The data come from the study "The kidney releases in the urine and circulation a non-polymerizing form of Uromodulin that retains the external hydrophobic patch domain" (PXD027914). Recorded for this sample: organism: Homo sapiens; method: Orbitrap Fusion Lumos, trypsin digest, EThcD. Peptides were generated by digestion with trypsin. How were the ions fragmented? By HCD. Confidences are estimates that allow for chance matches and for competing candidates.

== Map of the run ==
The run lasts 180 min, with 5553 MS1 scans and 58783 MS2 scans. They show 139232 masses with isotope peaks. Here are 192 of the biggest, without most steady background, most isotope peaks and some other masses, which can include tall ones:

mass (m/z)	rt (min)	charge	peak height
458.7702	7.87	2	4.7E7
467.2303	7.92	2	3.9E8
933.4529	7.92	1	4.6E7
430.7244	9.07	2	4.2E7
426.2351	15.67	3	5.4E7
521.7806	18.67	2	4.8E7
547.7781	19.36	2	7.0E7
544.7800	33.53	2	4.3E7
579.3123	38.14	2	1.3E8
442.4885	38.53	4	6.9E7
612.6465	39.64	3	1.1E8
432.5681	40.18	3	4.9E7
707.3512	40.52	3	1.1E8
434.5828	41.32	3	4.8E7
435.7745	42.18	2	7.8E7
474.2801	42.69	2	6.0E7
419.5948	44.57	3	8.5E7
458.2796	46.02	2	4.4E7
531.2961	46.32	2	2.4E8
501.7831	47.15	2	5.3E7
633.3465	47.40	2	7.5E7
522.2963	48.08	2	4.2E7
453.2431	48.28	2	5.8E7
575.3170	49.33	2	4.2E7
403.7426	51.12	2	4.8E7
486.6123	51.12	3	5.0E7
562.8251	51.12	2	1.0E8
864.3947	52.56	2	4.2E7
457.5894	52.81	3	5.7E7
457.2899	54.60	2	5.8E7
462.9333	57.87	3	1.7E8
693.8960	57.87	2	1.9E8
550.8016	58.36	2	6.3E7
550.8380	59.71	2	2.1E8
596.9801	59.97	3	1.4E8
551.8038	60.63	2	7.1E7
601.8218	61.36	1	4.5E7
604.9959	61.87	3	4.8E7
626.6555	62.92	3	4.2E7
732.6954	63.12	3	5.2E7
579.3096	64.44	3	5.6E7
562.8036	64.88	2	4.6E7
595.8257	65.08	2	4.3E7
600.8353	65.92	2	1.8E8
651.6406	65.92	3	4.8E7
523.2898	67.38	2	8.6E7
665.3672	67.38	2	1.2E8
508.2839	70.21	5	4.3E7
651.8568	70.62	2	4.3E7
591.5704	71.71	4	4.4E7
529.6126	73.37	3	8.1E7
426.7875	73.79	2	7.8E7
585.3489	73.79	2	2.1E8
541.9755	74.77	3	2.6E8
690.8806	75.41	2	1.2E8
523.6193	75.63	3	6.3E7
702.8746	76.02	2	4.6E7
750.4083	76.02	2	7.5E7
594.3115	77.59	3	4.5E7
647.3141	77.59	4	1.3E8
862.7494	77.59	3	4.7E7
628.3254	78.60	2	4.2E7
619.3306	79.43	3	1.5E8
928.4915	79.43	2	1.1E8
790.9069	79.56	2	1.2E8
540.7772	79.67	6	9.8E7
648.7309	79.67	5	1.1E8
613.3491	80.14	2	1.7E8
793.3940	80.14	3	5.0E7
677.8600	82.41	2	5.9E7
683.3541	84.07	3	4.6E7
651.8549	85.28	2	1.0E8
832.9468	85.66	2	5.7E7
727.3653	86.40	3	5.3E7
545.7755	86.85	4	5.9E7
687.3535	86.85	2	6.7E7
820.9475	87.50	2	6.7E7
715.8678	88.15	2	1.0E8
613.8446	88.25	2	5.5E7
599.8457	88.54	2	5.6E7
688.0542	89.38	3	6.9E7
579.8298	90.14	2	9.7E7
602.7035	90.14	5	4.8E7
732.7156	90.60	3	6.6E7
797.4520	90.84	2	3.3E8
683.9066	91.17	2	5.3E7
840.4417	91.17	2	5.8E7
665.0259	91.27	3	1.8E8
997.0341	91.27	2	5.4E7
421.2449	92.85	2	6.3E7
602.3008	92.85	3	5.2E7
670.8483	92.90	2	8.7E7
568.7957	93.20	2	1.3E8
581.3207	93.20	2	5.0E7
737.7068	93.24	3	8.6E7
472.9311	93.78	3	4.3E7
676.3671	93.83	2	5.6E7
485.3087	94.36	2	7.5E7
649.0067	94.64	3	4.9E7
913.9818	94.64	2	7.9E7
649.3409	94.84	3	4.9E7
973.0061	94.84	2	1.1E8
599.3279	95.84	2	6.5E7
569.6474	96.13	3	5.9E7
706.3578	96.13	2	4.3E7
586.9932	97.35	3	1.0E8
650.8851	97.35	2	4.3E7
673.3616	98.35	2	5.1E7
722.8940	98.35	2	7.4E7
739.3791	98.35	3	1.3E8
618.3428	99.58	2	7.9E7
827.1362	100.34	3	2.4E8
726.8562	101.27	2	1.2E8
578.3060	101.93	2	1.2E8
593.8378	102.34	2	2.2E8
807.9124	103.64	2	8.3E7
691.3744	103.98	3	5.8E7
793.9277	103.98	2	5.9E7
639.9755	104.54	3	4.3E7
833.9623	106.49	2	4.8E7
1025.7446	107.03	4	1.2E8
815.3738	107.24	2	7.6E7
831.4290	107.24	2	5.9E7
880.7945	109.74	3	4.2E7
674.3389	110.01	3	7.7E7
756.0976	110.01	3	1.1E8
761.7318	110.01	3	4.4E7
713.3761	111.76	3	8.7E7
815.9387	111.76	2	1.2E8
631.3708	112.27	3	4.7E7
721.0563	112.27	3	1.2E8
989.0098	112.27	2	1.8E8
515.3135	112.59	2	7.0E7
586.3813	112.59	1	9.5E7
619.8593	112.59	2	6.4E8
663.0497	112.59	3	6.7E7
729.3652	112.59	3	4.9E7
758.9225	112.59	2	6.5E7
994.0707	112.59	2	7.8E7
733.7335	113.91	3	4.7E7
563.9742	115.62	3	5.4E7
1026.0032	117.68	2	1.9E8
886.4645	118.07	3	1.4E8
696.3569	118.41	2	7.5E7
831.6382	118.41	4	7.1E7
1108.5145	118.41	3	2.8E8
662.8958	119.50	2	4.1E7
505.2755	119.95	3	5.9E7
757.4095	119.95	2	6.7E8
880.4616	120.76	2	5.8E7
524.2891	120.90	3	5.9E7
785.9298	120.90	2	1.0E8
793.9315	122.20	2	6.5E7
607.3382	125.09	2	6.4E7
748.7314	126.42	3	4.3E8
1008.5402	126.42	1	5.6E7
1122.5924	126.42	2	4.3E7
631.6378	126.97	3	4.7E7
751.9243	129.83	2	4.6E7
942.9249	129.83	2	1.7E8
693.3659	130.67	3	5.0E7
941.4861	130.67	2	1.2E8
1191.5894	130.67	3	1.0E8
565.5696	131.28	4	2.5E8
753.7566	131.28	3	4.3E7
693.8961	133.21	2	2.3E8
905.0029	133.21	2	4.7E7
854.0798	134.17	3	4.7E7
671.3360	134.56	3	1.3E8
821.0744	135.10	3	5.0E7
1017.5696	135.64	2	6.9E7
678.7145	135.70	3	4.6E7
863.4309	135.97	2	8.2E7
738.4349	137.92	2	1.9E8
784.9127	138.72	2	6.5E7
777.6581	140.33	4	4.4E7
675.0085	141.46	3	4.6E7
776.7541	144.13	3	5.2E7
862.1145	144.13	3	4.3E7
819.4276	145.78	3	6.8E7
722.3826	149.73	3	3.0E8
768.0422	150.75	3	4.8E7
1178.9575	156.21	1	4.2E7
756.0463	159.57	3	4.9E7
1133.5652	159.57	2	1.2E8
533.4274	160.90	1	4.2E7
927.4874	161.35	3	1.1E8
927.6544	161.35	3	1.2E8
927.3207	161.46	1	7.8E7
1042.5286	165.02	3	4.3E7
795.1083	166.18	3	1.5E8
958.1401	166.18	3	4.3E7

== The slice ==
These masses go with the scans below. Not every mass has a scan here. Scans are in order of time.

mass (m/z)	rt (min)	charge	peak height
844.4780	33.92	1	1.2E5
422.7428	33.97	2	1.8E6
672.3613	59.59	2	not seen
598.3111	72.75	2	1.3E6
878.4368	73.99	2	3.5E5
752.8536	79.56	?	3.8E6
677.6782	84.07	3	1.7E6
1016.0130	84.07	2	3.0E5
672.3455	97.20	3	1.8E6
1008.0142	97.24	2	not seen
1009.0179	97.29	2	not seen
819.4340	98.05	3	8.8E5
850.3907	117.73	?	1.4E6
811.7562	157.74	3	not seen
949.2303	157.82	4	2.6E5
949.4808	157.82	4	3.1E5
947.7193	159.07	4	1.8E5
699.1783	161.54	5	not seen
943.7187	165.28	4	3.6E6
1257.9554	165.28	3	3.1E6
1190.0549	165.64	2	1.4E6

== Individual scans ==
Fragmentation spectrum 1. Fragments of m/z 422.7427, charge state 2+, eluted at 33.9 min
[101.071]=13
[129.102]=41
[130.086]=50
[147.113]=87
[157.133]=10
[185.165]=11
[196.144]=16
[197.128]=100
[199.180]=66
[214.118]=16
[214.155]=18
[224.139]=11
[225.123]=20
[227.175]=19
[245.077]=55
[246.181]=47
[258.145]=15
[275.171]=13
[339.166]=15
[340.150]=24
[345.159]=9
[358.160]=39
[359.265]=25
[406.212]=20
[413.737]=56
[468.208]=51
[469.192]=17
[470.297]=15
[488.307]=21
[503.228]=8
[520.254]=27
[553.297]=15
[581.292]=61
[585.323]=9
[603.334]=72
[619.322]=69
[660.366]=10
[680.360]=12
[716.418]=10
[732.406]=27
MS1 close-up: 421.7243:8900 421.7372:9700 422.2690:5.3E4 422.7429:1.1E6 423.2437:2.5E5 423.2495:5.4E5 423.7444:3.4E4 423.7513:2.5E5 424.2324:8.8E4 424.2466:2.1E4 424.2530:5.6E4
Peptide call: QLDELVK
Chance of being right: 99%
Peak annotations: {"y1": 147.113, "y5": 603.334, "b5-H2O": 581.292, "prec-H2O++": 413.737, "internal DE": 245.077, "b4-H2O": 468.208, "y1-NH3": 130.086, "y2": 246.181, "y1-H2O": 129.102, "internal LDE": 358.160, "y3": 359.265, "b3-NH3": 340.150, "y4": 488.307, "b2-NH3": 225.123, "a2": 214.155, "b4-NH3": 469.192, "b3-H2O": 339.166, "y4-H2O": 470.297, "a1": 101.071, "b6-H2O": 680.360, "b2-H2O": 224.139, "y6": 716.418, "y5-H2O": 585.323}

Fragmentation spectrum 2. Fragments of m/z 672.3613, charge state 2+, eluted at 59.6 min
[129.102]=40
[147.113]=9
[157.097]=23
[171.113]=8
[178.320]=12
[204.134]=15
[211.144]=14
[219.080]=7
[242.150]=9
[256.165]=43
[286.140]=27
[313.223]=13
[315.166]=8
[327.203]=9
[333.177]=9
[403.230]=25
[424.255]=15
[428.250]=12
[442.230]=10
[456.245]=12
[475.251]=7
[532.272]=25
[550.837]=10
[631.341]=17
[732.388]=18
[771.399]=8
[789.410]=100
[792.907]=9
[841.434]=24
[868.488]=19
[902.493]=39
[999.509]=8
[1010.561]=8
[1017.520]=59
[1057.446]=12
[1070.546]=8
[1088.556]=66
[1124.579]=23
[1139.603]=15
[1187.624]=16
Peptide call: GVVADLGTVEGAQK
Chance of being right: 99%
Peak annotations: {"y8": 789.410, "y11": 1088.556, "y10": 1017.520, "b3": 256.165, "a2": 129.102, "y9": 902.493, "internal VAD": 286.140, "y4": 403.230, "y5": 532.272, "b2": 157.097, "y7": 732.388, "y6": 631.341, "y12": 1187.624, "b5": 442.230, "b4": 327.203, "y1": 147.113, "y8-H2O": 771.399, "internal VA": 171.113, "y10-H2O": 999.509, "y11-H2O": 1070.546}

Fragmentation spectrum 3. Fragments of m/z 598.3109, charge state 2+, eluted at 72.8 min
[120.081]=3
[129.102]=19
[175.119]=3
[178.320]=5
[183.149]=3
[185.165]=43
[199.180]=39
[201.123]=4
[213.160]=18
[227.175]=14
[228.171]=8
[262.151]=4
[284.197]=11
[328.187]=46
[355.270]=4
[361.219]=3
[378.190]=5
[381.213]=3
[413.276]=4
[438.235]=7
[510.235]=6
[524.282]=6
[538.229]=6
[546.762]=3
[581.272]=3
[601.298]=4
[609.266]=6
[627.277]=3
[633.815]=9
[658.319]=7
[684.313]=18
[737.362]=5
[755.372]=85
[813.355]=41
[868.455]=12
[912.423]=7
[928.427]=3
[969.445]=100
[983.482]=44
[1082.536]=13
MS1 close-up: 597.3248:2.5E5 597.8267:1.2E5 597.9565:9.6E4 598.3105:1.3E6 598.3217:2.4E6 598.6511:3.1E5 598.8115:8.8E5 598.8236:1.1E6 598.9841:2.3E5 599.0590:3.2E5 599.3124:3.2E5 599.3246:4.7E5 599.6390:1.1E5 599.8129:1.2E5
Peptide call: LLGVEC[+57.0215]YVSR
Chance of being right: 99%
Peak annotations: {"y8": 969.445, "y6": 813.355, "a2": 199.180, "y5": 684.313, "b2": 227.175, "y9": 1082.536, "b3": 284.197, "y7": 912.423, "y4": 524.282, "y2": 262.151, "y1": 175.119, "y3": 361.219}
Likely co-fragmented peptide: LVDLPGYGYAK, 2+, precursor 598.32. Ions: b2 213.160, b3 328.187, y3 381.213, y4 438.235, y5 601.298, y6 658.319, y7 755.372, y8 868.455, y9 983.482

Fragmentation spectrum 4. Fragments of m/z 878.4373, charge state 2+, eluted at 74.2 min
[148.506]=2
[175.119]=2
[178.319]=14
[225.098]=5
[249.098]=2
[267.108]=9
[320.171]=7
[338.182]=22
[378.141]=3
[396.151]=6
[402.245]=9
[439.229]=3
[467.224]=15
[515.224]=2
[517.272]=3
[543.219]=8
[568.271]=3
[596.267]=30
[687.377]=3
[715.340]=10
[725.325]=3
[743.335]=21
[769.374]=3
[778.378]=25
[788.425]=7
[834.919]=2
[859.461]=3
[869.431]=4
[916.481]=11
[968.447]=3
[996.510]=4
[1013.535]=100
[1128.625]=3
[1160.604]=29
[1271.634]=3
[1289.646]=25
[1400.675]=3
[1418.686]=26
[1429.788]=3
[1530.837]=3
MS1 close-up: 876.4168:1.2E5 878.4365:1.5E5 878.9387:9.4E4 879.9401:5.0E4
Peptide call: SLHEEFPGATGIDLNR
Chance of being right: 99%
Peak annotations: {"y10": 1013.535, "b5": 596.267, "y11": 1160.604, "y13": 1418.686, "y14++": 778.378, "y12": 1289.646, "b3": 338.182, "b6": 743.335, "b4": 467.224, "y9": 916.481, "a6": 715.340, "y3": 402.245, "internal HE": 267.108, "internal HEEF": 543.219, "y7": 788.425, "b3-H2O": 320.171, "internal HEE": 396.151, "prec-H2O++": 869.431, "y10-NH3": 996.510, "y13-H2O": 1400.675, "a5": 568.271, "y6": 687.377, "b6-H2O": 725.325, "y12-H2O": 1271.634, "y4": 517.272, "y14-H2O++": 769.374, "y8": 859.461, "b9": 968.447, "a4": 439.229, "internal HEE-H2O": 378.141, "y1": 175.119, "internal HE-H2O": 249.098, "y15++": 834.919}

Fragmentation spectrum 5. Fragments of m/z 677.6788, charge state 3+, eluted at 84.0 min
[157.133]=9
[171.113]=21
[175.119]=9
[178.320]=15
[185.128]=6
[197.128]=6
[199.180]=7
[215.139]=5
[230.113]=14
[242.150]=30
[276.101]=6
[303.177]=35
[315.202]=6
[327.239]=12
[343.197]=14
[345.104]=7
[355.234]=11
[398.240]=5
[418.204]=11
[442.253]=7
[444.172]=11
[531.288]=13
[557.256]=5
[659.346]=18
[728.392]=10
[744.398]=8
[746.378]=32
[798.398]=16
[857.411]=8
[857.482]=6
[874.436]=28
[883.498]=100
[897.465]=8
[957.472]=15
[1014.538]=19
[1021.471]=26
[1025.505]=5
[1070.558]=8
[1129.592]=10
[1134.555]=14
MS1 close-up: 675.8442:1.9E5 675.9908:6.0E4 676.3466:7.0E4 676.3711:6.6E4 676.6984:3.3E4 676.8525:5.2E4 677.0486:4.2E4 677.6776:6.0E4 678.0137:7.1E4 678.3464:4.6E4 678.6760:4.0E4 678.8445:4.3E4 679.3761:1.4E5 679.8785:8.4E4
Peptide call: VAAIVDNDVIM[+15.9949]QSQLDQR
Chance of being right: 99%
Peak annotations: {"y2": 303.177, "y6": 746.378, "b3": 242.150, "y7": 874.436, "y8": 1021.471, "b2": 171.113, "y5": 659.346, "b8": 798.398, "y17-H2O++": 957.472, "y9": 1134.555, "y4": 531.288, "a4": 327.239, "b4": 355.234, "internal VDND": 444.172, "y3": 418.204, "y1": 175.119, "internal AI-CO": 157.133, "b9": 897.465, "y7-NH3": 857.411, "y9-CH4SO": 1070.558, "internal DND": 345.104, "internal M[+15.9949]Q": 276.101, "internal AI": 185.128}

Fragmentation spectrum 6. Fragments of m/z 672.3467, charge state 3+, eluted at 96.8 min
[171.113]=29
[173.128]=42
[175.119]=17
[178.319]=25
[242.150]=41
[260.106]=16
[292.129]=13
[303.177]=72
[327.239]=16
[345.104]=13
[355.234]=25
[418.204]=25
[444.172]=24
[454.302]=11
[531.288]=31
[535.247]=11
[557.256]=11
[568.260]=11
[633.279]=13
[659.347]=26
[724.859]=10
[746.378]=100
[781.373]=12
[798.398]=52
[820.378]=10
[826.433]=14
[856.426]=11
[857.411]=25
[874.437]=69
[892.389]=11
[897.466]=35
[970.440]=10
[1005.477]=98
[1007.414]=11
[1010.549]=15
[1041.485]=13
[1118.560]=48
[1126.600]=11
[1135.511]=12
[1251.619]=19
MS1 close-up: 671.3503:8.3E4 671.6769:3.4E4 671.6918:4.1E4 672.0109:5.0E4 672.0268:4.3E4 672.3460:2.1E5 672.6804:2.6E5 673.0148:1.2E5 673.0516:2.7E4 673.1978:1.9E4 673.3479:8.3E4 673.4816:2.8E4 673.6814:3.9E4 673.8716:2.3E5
Relative to scan 5, the neutral mass is about 16.00 Da lighter. The peaks in common include scan 5's b9, y1, y2, y3, y4, y5, y6 and y7. Shifted by that mass: scan 5's y8 to 1005.477, y9 to 1118.560.
Peptide call: VAAIVDNDVIMQSQLDQR
Chance of being right: 99%
Peak annotations: {"y6": 746.378, "y8": 1005.477, "y2": 303.177, "y7": 874.437, "b8": 798.398, "y9": 1118.560, "b3": 242.150, "b9": 897.466, "y4": 531.288, "b2": 171.113, "y5": 659.347, "y3": 418.204, "y7-NH3": 857.411, "b4": 355.234, "internal VDND": 444.172, "y1": 175.119, "internal MQ": 260.106, "a4": 327.239, "b10": 1010.549, "internal DND": 345.104, "y13++": 781.373, "b5": 454.302, "y7-H2O": 856.426}

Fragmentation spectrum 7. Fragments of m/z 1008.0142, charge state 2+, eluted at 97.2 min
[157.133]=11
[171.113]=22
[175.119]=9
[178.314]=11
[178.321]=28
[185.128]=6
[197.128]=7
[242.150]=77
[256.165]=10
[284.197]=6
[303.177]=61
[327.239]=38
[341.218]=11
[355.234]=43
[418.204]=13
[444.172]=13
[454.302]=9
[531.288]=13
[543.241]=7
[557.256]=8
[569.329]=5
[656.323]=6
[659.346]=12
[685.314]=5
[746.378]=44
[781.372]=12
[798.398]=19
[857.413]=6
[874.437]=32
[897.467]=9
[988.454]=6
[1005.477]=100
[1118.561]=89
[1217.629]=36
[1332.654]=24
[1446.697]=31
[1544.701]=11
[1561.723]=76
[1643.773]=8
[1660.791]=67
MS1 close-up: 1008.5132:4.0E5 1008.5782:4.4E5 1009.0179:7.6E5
The same neutral mass as scan 6, at another charge and at about the same time. Shared peaks include that scan's y3, y4, y5, y6, y7, y8, y9 and y13++.
Peptide call: VAAIVDNDVIMQSQLDQR
Chance of being right: 99%
Peak annotations: {"y8": 1005.477, "y9": 1118.561, "b3": 242.150, "y13": 1561.723, "y14": 1660.791, "y2": 303.177, "y6": 746.378, "b4": 355.234, "a4": 327.239, "y10": 1217.629, "y7": 874.437, "y12": 1446.697, "y11": 1332.654, "b2": 171.113, "b8": 798.398, "y4": 531.288, "y3": 418.204, "internal VDND": 444.172, "y13++": 781.372, "y5": 659.346, "y13-NH3": 1544.701, "internal AI-CO": 157.133, "internal AAI": 256.165, "b9": 897.467, "b5": 454.302, "y1": 175.119, "y14-NH3": 1643.773, "y7-NH3": 857.413, "y8-NH3": 988.454, "internal AIV": 284.197, "internal AI": 185.128, "b6": 569.329}

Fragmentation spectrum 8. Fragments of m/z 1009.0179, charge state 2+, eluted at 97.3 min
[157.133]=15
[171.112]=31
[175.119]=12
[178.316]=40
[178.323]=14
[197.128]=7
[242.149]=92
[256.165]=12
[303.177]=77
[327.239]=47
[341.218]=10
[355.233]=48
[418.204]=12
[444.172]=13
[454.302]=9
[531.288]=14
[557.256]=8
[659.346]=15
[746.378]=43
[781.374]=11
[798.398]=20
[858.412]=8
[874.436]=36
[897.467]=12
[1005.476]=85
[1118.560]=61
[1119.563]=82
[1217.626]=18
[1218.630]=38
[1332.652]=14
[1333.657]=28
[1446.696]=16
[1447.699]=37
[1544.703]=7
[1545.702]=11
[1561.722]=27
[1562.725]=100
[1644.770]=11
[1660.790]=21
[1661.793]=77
Peptide call: VAAIVDNDVIMQSQLDQR with an M+2 precursor
Chance of being right: 99%
Peak annotations: {"y13 M+1": 1562.725, "b3": 242.149, "y8": 1005.476, "y9 M+1": 1119.563, "y14 M+1": 1661.793, "y2": 303.177, "y9": 1118.560, "b4": 355.233, "a4": 327.239, "y6": 746.378, "y10 M+1": 1218.630, "y12 M+1": 1447.699, "y7": 874.436, "b2": 171.112, "y11 M+1": 1333.657, "y13": 1561.722, "y14": 1660.790, "b8": 798.398, "y10": 1217.626, "y12": 1446.696, "y5": 659.346, "y4": 531.288, "y11": 1332.652, "internal VDND": 444.172, "y3": 418.204, "y1": 175.119, "internal AAI": 256.165, "b9": 897.467, "y13-NH3 M+1": 1545.702, "y13++": 781.374, "b5": 454.302, "y13-NH3": 1544.703}

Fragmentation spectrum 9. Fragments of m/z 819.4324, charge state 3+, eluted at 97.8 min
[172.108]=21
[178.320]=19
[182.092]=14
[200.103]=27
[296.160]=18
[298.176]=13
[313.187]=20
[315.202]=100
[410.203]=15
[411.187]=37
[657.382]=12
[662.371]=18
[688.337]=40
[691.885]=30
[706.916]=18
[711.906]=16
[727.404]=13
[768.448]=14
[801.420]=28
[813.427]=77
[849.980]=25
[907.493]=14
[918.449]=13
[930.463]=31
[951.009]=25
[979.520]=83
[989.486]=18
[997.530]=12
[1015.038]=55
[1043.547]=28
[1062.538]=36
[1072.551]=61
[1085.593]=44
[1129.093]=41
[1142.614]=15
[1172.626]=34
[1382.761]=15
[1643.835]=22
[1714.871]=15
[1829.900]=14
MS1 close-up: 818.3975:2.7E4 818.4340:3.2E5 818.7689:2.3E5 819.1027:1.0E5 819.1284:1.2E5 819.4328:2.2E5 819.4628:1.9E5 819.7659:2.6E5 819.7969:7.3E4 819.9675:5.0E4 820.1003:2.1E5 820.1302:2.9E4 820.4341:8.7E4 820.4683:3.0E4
Peptide call: QALDAGSDYLVIGRPISQAADPAK
Chance of being right: 99%
Peak annotations: {"y3": 315.202, "y19++": 979.520, "prec-H2O+++": 813.427, "y21++": 1072.551, "y20++": 1015.038, "y22++": 1129.093, "b4-NH3": 411.187, "b21-H2O++": 1062.538, "b2": 200.103, "y18++": 951.009, "y16++": 849.980, "a2": 172.108, "b3": 313.187, "b3-NH3": 296.160, "y13++": 662.371, "y14++": 711.906, "b4-H2O": 410.203, "y15++": 768.448, "b2-H2O": 182.092, "y17++": 907.493, "y3-NH3": 298.176, "y10": 997.530}
Likely co-fragmented peptide: LPAALATHKPDVVVIELGGNDGLR, 3+, precursor 819.13. Ions: y7 688.337, y8 801.420, y9 930.463, y10 1043.547, y11 1142.614

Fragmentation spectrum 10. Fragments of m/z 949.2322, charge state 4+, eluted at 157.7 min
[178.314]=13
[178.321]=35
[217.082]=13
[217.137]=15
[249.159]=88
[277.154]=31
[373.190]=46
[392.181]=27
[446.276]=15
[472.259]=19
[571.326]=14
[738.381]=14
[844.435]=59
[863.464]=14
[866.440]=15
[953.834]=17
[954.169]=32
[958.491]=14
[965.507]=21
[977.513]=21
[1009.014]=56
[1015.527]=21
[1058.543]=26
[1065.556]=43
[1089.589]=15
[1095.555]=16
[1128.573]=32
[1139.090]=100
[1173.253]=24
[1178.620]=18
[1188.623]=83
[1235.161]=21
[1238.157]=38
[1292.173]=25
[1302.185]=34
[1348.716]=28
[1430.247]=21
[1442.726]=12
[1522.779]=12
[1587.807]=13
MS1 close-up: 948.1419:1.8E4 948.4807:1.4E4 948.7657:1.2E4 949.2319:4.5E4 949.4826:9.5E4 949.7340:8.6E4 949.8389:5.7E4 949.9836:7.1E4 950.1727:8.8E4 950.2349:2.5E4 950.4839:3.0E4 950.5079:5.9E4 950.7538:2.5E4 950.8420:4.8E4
Peptide call: LYDTQENAYLDLTSGRLDGILADKYVQYEWLK
Chance of being right: 90%
Peak annotations: {"a2": 249.159, "y8": 1128.573, "y24+++ M+1": 954.169, "b2": 277.154, "y23++": 1348.716, "b3": 392.181, "y27+++": 1058.543, "y22++": 1292.173, "y30+++": 1173.253, "y16++": 977.513, "y26+++": 1015.527, "y24++": 1430.247, "y7": 965.507, "y24+++": 953.834, "y6": 866.440, "y3": 446.276, "y5": 738.381, "y14++": 863.464, "y26++": 1522.779, "y11": 1442.726}
Likely co-fragmented peptide: IMQVVFITLDPERDTPEILNNYVK, 3+, precursor 949.84. Ions: b3 373.190, b4 472.259, b5 571.326, y9 1089.589

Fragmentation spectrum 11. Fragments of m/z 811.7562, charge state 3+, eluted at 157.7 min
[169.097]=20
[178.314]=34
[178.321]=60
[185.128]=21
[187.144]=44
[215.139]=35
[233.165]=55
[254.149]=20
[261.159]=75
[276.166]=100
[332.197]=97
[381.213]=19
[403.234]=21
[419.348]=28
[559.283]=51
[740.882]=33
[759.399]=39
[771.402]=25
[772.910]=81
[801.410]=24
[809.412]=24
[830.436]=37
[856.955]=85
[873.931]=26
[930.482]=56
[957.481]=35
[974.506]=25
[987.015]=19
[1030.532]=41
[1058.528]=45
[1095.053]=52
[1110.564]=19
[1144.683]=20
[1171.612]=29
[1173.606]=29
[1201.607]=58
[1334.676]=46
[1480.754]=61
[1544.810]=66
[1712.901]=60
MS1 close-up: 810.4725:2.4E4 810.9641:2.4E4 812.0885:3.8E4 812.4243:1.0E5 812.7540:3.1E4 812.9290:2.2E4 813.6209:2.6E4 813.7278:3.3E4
Peptide call: LTGSGASFPAPIYLTWFKDFSK
Chance of being right: 90%
Peak annotations: {"y14++": 856.955, "y12++": 772.910, "y12": 1544.810, "y14": 1712.901, "y15++": 930.482, "y10": 1334.676, "y8": 1058.528, "a2": 187.144, "b2": 215.139, "y7": 957.481, "y9": 1171.612, "y6": 771.402, "b3-H2O": 254.149, "y3": 381.213}
Likely co-fragmented peptide: IFALAESLGGVESLIEHPAIMTHASIPADTR, 4+, precursor 812.43. Ions: b2 261.159, y2 276.166, b3 332.197, y5 559.283, y7 759.399, y8 830.436, y14 1480.754

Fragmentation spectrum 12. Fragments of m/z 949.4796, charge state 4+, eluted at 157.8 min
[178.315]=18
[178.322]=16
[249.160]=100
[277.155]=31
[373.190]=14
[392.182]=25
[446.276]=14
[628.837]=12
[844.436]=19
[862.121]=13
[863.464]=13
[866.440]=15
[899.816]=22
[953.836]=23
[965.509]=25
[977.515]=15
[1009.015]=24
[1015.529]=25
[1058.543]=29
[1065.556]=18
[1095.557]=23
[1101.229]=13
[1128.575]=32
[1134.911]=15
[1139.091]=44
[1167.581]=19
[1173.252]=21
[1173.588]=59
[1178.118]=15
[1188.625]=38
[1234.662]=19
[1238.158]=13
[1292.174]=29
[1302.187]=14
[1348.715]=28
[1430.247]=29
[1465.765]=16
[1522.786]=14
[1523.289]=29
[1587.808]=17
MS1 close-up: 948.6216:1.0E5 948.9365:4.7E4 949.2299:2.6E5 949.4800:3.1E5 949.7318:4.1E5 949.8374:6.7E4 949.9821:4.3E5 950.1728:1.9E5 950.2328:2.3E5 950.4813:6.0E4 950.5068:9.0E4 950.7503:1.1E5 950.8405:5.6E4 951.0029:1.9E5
Peptide call: LYDTQENAYLDLTSGRLDGILADKYVQYEWLK with an M+1 precursor
Chance of being right: 90%
Other contenders: LYDTQEN[+0.9840]AYLDLTSGRLDGILADKYVQYEWLK (10%)
The extra dalton could be deamidation or an isotope peak.
Peak annotations (best match): {"a2": 249.160, "y30+++ M+1": 1173.588, "y8": 1128.575, "b2": 277.155, "y24++": 1430.247, "y27+++": 1058.543, "y22++": 1292.174, "y26++ M+1": 1523.289, "y23++": 1348.715, "y26+++": 1015.529, "b3": 392.182, "y7": 965.509, "y24+++": 953.836, "y30+++": 1173.252, "y21++": 1234.662, "b21-H2O++": 1167.581, "y25++": 1465.765, "y6": 866.440, "y16++": 977.515, "y29+++": 1134.911, "y20++": 1178.118, "y26++": 1522.786, "y3": 446.276, "y28+++": 1101.229, "y14++": 863.464, "y9++": 628.837}

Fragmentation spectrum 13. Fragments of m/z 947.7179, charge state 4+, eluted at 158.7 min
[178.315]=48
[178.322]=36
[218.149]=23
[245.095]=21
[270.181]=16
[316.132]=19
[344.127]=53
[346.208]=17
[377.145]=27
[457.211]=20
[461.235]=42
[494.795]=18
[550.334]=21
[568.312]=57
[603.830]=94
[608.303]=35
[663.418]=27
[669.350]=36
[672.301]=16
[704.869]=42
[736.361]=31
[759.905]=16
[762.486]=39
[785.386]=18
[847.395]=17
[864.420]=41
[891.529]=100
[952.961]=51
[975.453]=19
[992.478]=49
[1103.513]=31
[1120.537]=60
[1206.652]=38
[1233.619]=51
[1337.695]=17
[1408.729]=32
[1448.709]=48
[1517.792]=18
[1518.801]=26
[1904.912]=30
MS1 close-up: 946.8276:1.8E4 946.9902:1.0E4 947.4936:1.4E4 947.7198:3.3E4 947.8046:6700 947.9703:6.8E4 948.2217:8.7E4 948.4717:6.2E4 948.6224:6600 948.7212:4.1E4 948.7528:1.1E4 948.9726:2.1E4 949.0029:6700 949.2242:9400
Peptide call: LSLVHIVEPM[+15.9949]AMAFGGDVPMDLSQLQQQQFDQAK
Chance of being right: 99%
Peak annotations: {"b8": 891.529, "b11++": 603.830, "y9": 1120.537, "b10++": 568.312, "internal PMD": 344.127, "y16++": 952.961, "y10": 1233.619, "y8": 992.478, "y12": 1448.709, "y4": 461.235, "b13++": 704.869, "y7": 864.420, "b7": 762.486, "b11": 1206.652, "b12++": 669.350, "y5": 608.303, "b13": 1408.729, "y9-NH3": 1103.513, "y6": 736.361, "y16": 1904.912, "b6": 663.418, "internal FGGD": 377.145, "y2": 218.149, "internal PM[+15.9949]": 245.095, "b5": 550.334, "internal PMDL": 457.211, "y8-NH3": 975.453, "internal PM[+15.9949]A": 316.132, "b9++": 494.795, "y7-NH3": 847.395, "b12": 1337.695, "y3": 346.208, "internal PMDLSQ": 672.301}

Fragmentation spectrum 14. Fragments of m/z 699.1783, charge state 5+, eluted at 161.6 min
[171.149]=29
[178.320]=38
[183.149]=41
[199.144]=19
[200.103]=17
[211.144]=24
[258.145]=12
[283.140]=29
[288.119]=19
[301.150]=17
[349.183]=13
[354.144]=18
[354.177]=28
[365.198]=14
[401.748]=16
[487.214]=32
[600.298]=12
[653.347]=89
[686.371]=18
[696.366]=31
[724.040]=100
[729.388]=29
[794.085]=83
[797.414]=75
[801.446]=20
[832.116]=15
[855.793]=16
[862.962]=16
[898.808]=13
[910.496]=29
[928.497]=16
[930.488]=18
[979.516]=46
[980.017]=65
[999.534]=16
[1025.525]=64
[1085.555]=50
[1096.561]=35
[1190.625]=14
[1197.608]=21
Peptide call: VVSTLADIEALPIPDPHKDLGYVMDAVSTIRR
Chance of being right: 90%
Peak annotations: {"y19+++": 724.040, "y17+++": 653.347, "y21+++": 794.085, "y17++ M+1": 980.017, "y19++": 1085.555, "y17++": 979.516, "internal LP-CO": 183.149, "a2": 171.149, "internal LP": 211.144, "b2": 199.144, "b7": 686.371, "b9": 928.497, "b10": 999.534, "y7++": 401.748, "y21++": 1190.625, "internal AVS": 258.145}

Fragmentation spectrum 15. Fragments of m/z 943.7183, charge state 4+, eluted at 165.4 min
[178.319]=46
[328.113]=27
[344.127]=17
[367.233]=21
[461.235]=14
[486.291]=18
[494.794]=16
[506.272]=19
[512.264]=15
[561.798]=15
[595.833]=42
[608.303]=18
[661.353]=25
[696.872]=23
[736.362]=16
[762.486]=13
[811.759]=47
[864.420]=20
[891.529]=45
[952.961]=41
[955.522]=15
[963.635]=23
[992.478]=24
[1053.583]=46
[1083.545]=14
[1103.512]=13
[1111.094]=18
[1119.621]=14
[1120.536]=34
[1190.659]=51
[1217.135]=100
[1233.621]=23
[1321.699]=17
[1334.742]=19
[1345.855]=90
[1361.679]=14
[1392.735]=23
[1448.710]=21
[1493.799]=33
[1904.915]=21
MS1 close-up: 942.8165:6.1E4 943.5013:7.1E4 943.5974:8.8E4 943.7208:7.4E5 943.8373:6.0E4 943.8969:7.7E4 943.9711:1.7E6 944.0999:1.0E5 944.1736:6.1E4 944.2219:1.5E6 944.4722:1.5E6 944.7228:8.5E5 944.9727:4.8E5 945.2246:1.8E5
Against scan 13, the neutral mass is about 16.00 Da lighter. Recurring here: scan 13's y6, y7, y8, y9, y10, y12, y16 and y16++. Shifted by that mass, divided by the ion's charge: scan 13's b11 to 1190.659, b11++ to 595.833, b12 to 1321.699, b12++ to 661.353, b13 to 1392.735.
Peptide call: LSLVHIVEPMAMAFGGDVPMDLSQLQQQQFDQAK
Chance of being right: 99%
Peak annotations: {"b11": 1190.659, "b8": 891.529, "b11++": 595.833, "y16++": 952.961, "y9": 1120.536, "b12++": 661.353, "y8": 992.478, "y10": 1233.621, "b13": 1392.735, "b13++": 696.872, "y16": 1904.915, "y12": 1448.710, "y7": 864.420, "y5": 608.303, "internal PMD": 344.127, "b12": 1321.699, "b9++": 494.794, "y6": 736.362, "y4": 461.235, "b10": 1119.621, "y11": 1361.679, "b7": 762.486, "y9-NH3": 1103.512}

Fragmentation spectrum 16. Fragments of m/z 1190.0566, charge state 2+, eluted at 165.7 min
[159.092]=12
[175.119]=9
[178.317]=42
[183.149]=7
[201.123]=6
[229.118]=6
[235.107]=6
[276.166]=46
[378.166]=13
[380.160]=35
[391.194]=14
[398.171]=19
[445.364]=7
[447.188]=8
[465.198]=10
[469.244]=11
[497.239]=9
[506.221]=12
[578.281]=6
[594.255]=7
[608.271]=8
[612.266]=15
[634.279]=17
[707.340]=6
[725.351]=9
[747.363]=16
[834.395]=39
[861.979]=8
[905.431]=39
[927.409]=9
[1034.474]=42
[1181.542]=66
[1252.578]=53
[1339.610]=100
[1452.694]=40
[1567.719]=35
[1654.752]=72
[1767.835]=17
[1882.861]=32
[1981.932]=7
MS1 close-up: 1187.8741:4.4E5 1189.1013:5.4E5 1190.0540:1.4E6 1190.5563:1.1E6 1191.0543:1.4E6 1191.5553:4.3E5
Peptide call: FSYVDLSDLSAFEASLQDDTR
Chance of being right: 99%
Peak annotations: {"y12": 1339.610, "y15": 1654.752, "y10": 1181.542, "y11": 1252.578, "y2": 276.166, "y9": 1034.474, "y13": 1452.694, "y8": 905.431, "y7": 834.395, "b3-H2O": 380.160, "y14": 1567.719, "y17": 1882.861, "b3": 398.171, "y5": 634.279, "y16": 1767.835, "y6": 747.363, "b5": 612.266, "y3": 391.194, "internal YVD": 378.166, "y4": 506.221, "a4": 469.244, "internal SYVD": 465.198, "y1": 175.119, "b8": 927.409, "b4": 497.239, "b6": 725.351, "y18": 1981.932, "b5-H2O": 594.255, "b2": 235.107, "internal DL": 229.118, "b6-H2O": 707.340, "internal LS": 201.123}

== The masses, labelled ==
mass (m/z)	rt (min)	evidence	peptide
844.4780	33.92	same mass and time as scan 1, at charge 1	QLDELVK
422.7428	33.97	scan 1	QLDELVK
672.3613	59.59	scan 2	GVVADLGTVEGAQK
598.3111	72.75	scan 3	LLGVEC[+57.0215]YVSR
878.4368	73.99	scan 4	SLHEEFPGATGIDLNR
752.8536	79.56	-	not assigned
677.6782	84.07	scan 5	VAAIVDNDVIM[+15.9949]QSQLDQR
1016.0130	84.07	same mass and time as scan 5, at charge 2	VAAIVDNDVIM[+15.9949]QSQLDQR
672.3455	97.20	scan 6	VAAIVDNDVIMQSQLDQR
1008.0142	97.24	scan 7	VAAIVDNDVIMQSQLDQR
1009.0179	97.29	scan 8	VAAIVDNDVIMQSQLDQR with an M+2 precursor
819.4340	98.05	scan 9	QALDAGSDYLVIGRPISQAADPAK
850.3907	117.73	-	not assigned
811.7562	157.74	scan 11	LTGSGASFPAPIYLTWFKDFSK
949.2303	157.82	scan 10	LYDTQENAYLDLTSGRLDGILADKYVQYEWLK
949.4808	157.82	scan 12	LYDTQENAYLDLTSGRLDGILADKYVQYEWLK with an M+1 precursor
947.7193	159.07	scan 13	LSLVHIVEPM[+15.9949]AMAFGGDVPMDLSQLQQQQFDQAK
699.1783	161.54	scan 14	VVSTLADIEALPIPDPHKDLGYVMDAVSTIRR
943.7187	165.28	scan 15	LSLVHIVEPMAMAFGGDVPMDLSQLQQQQFDQAK
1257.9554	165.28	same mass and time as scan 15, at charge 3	LSLVHIVEPMAMAFGGDVPMDLSQLQQQQFDQAK
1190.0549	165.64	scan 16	FSYVDLSDLSAFEASLQDDTR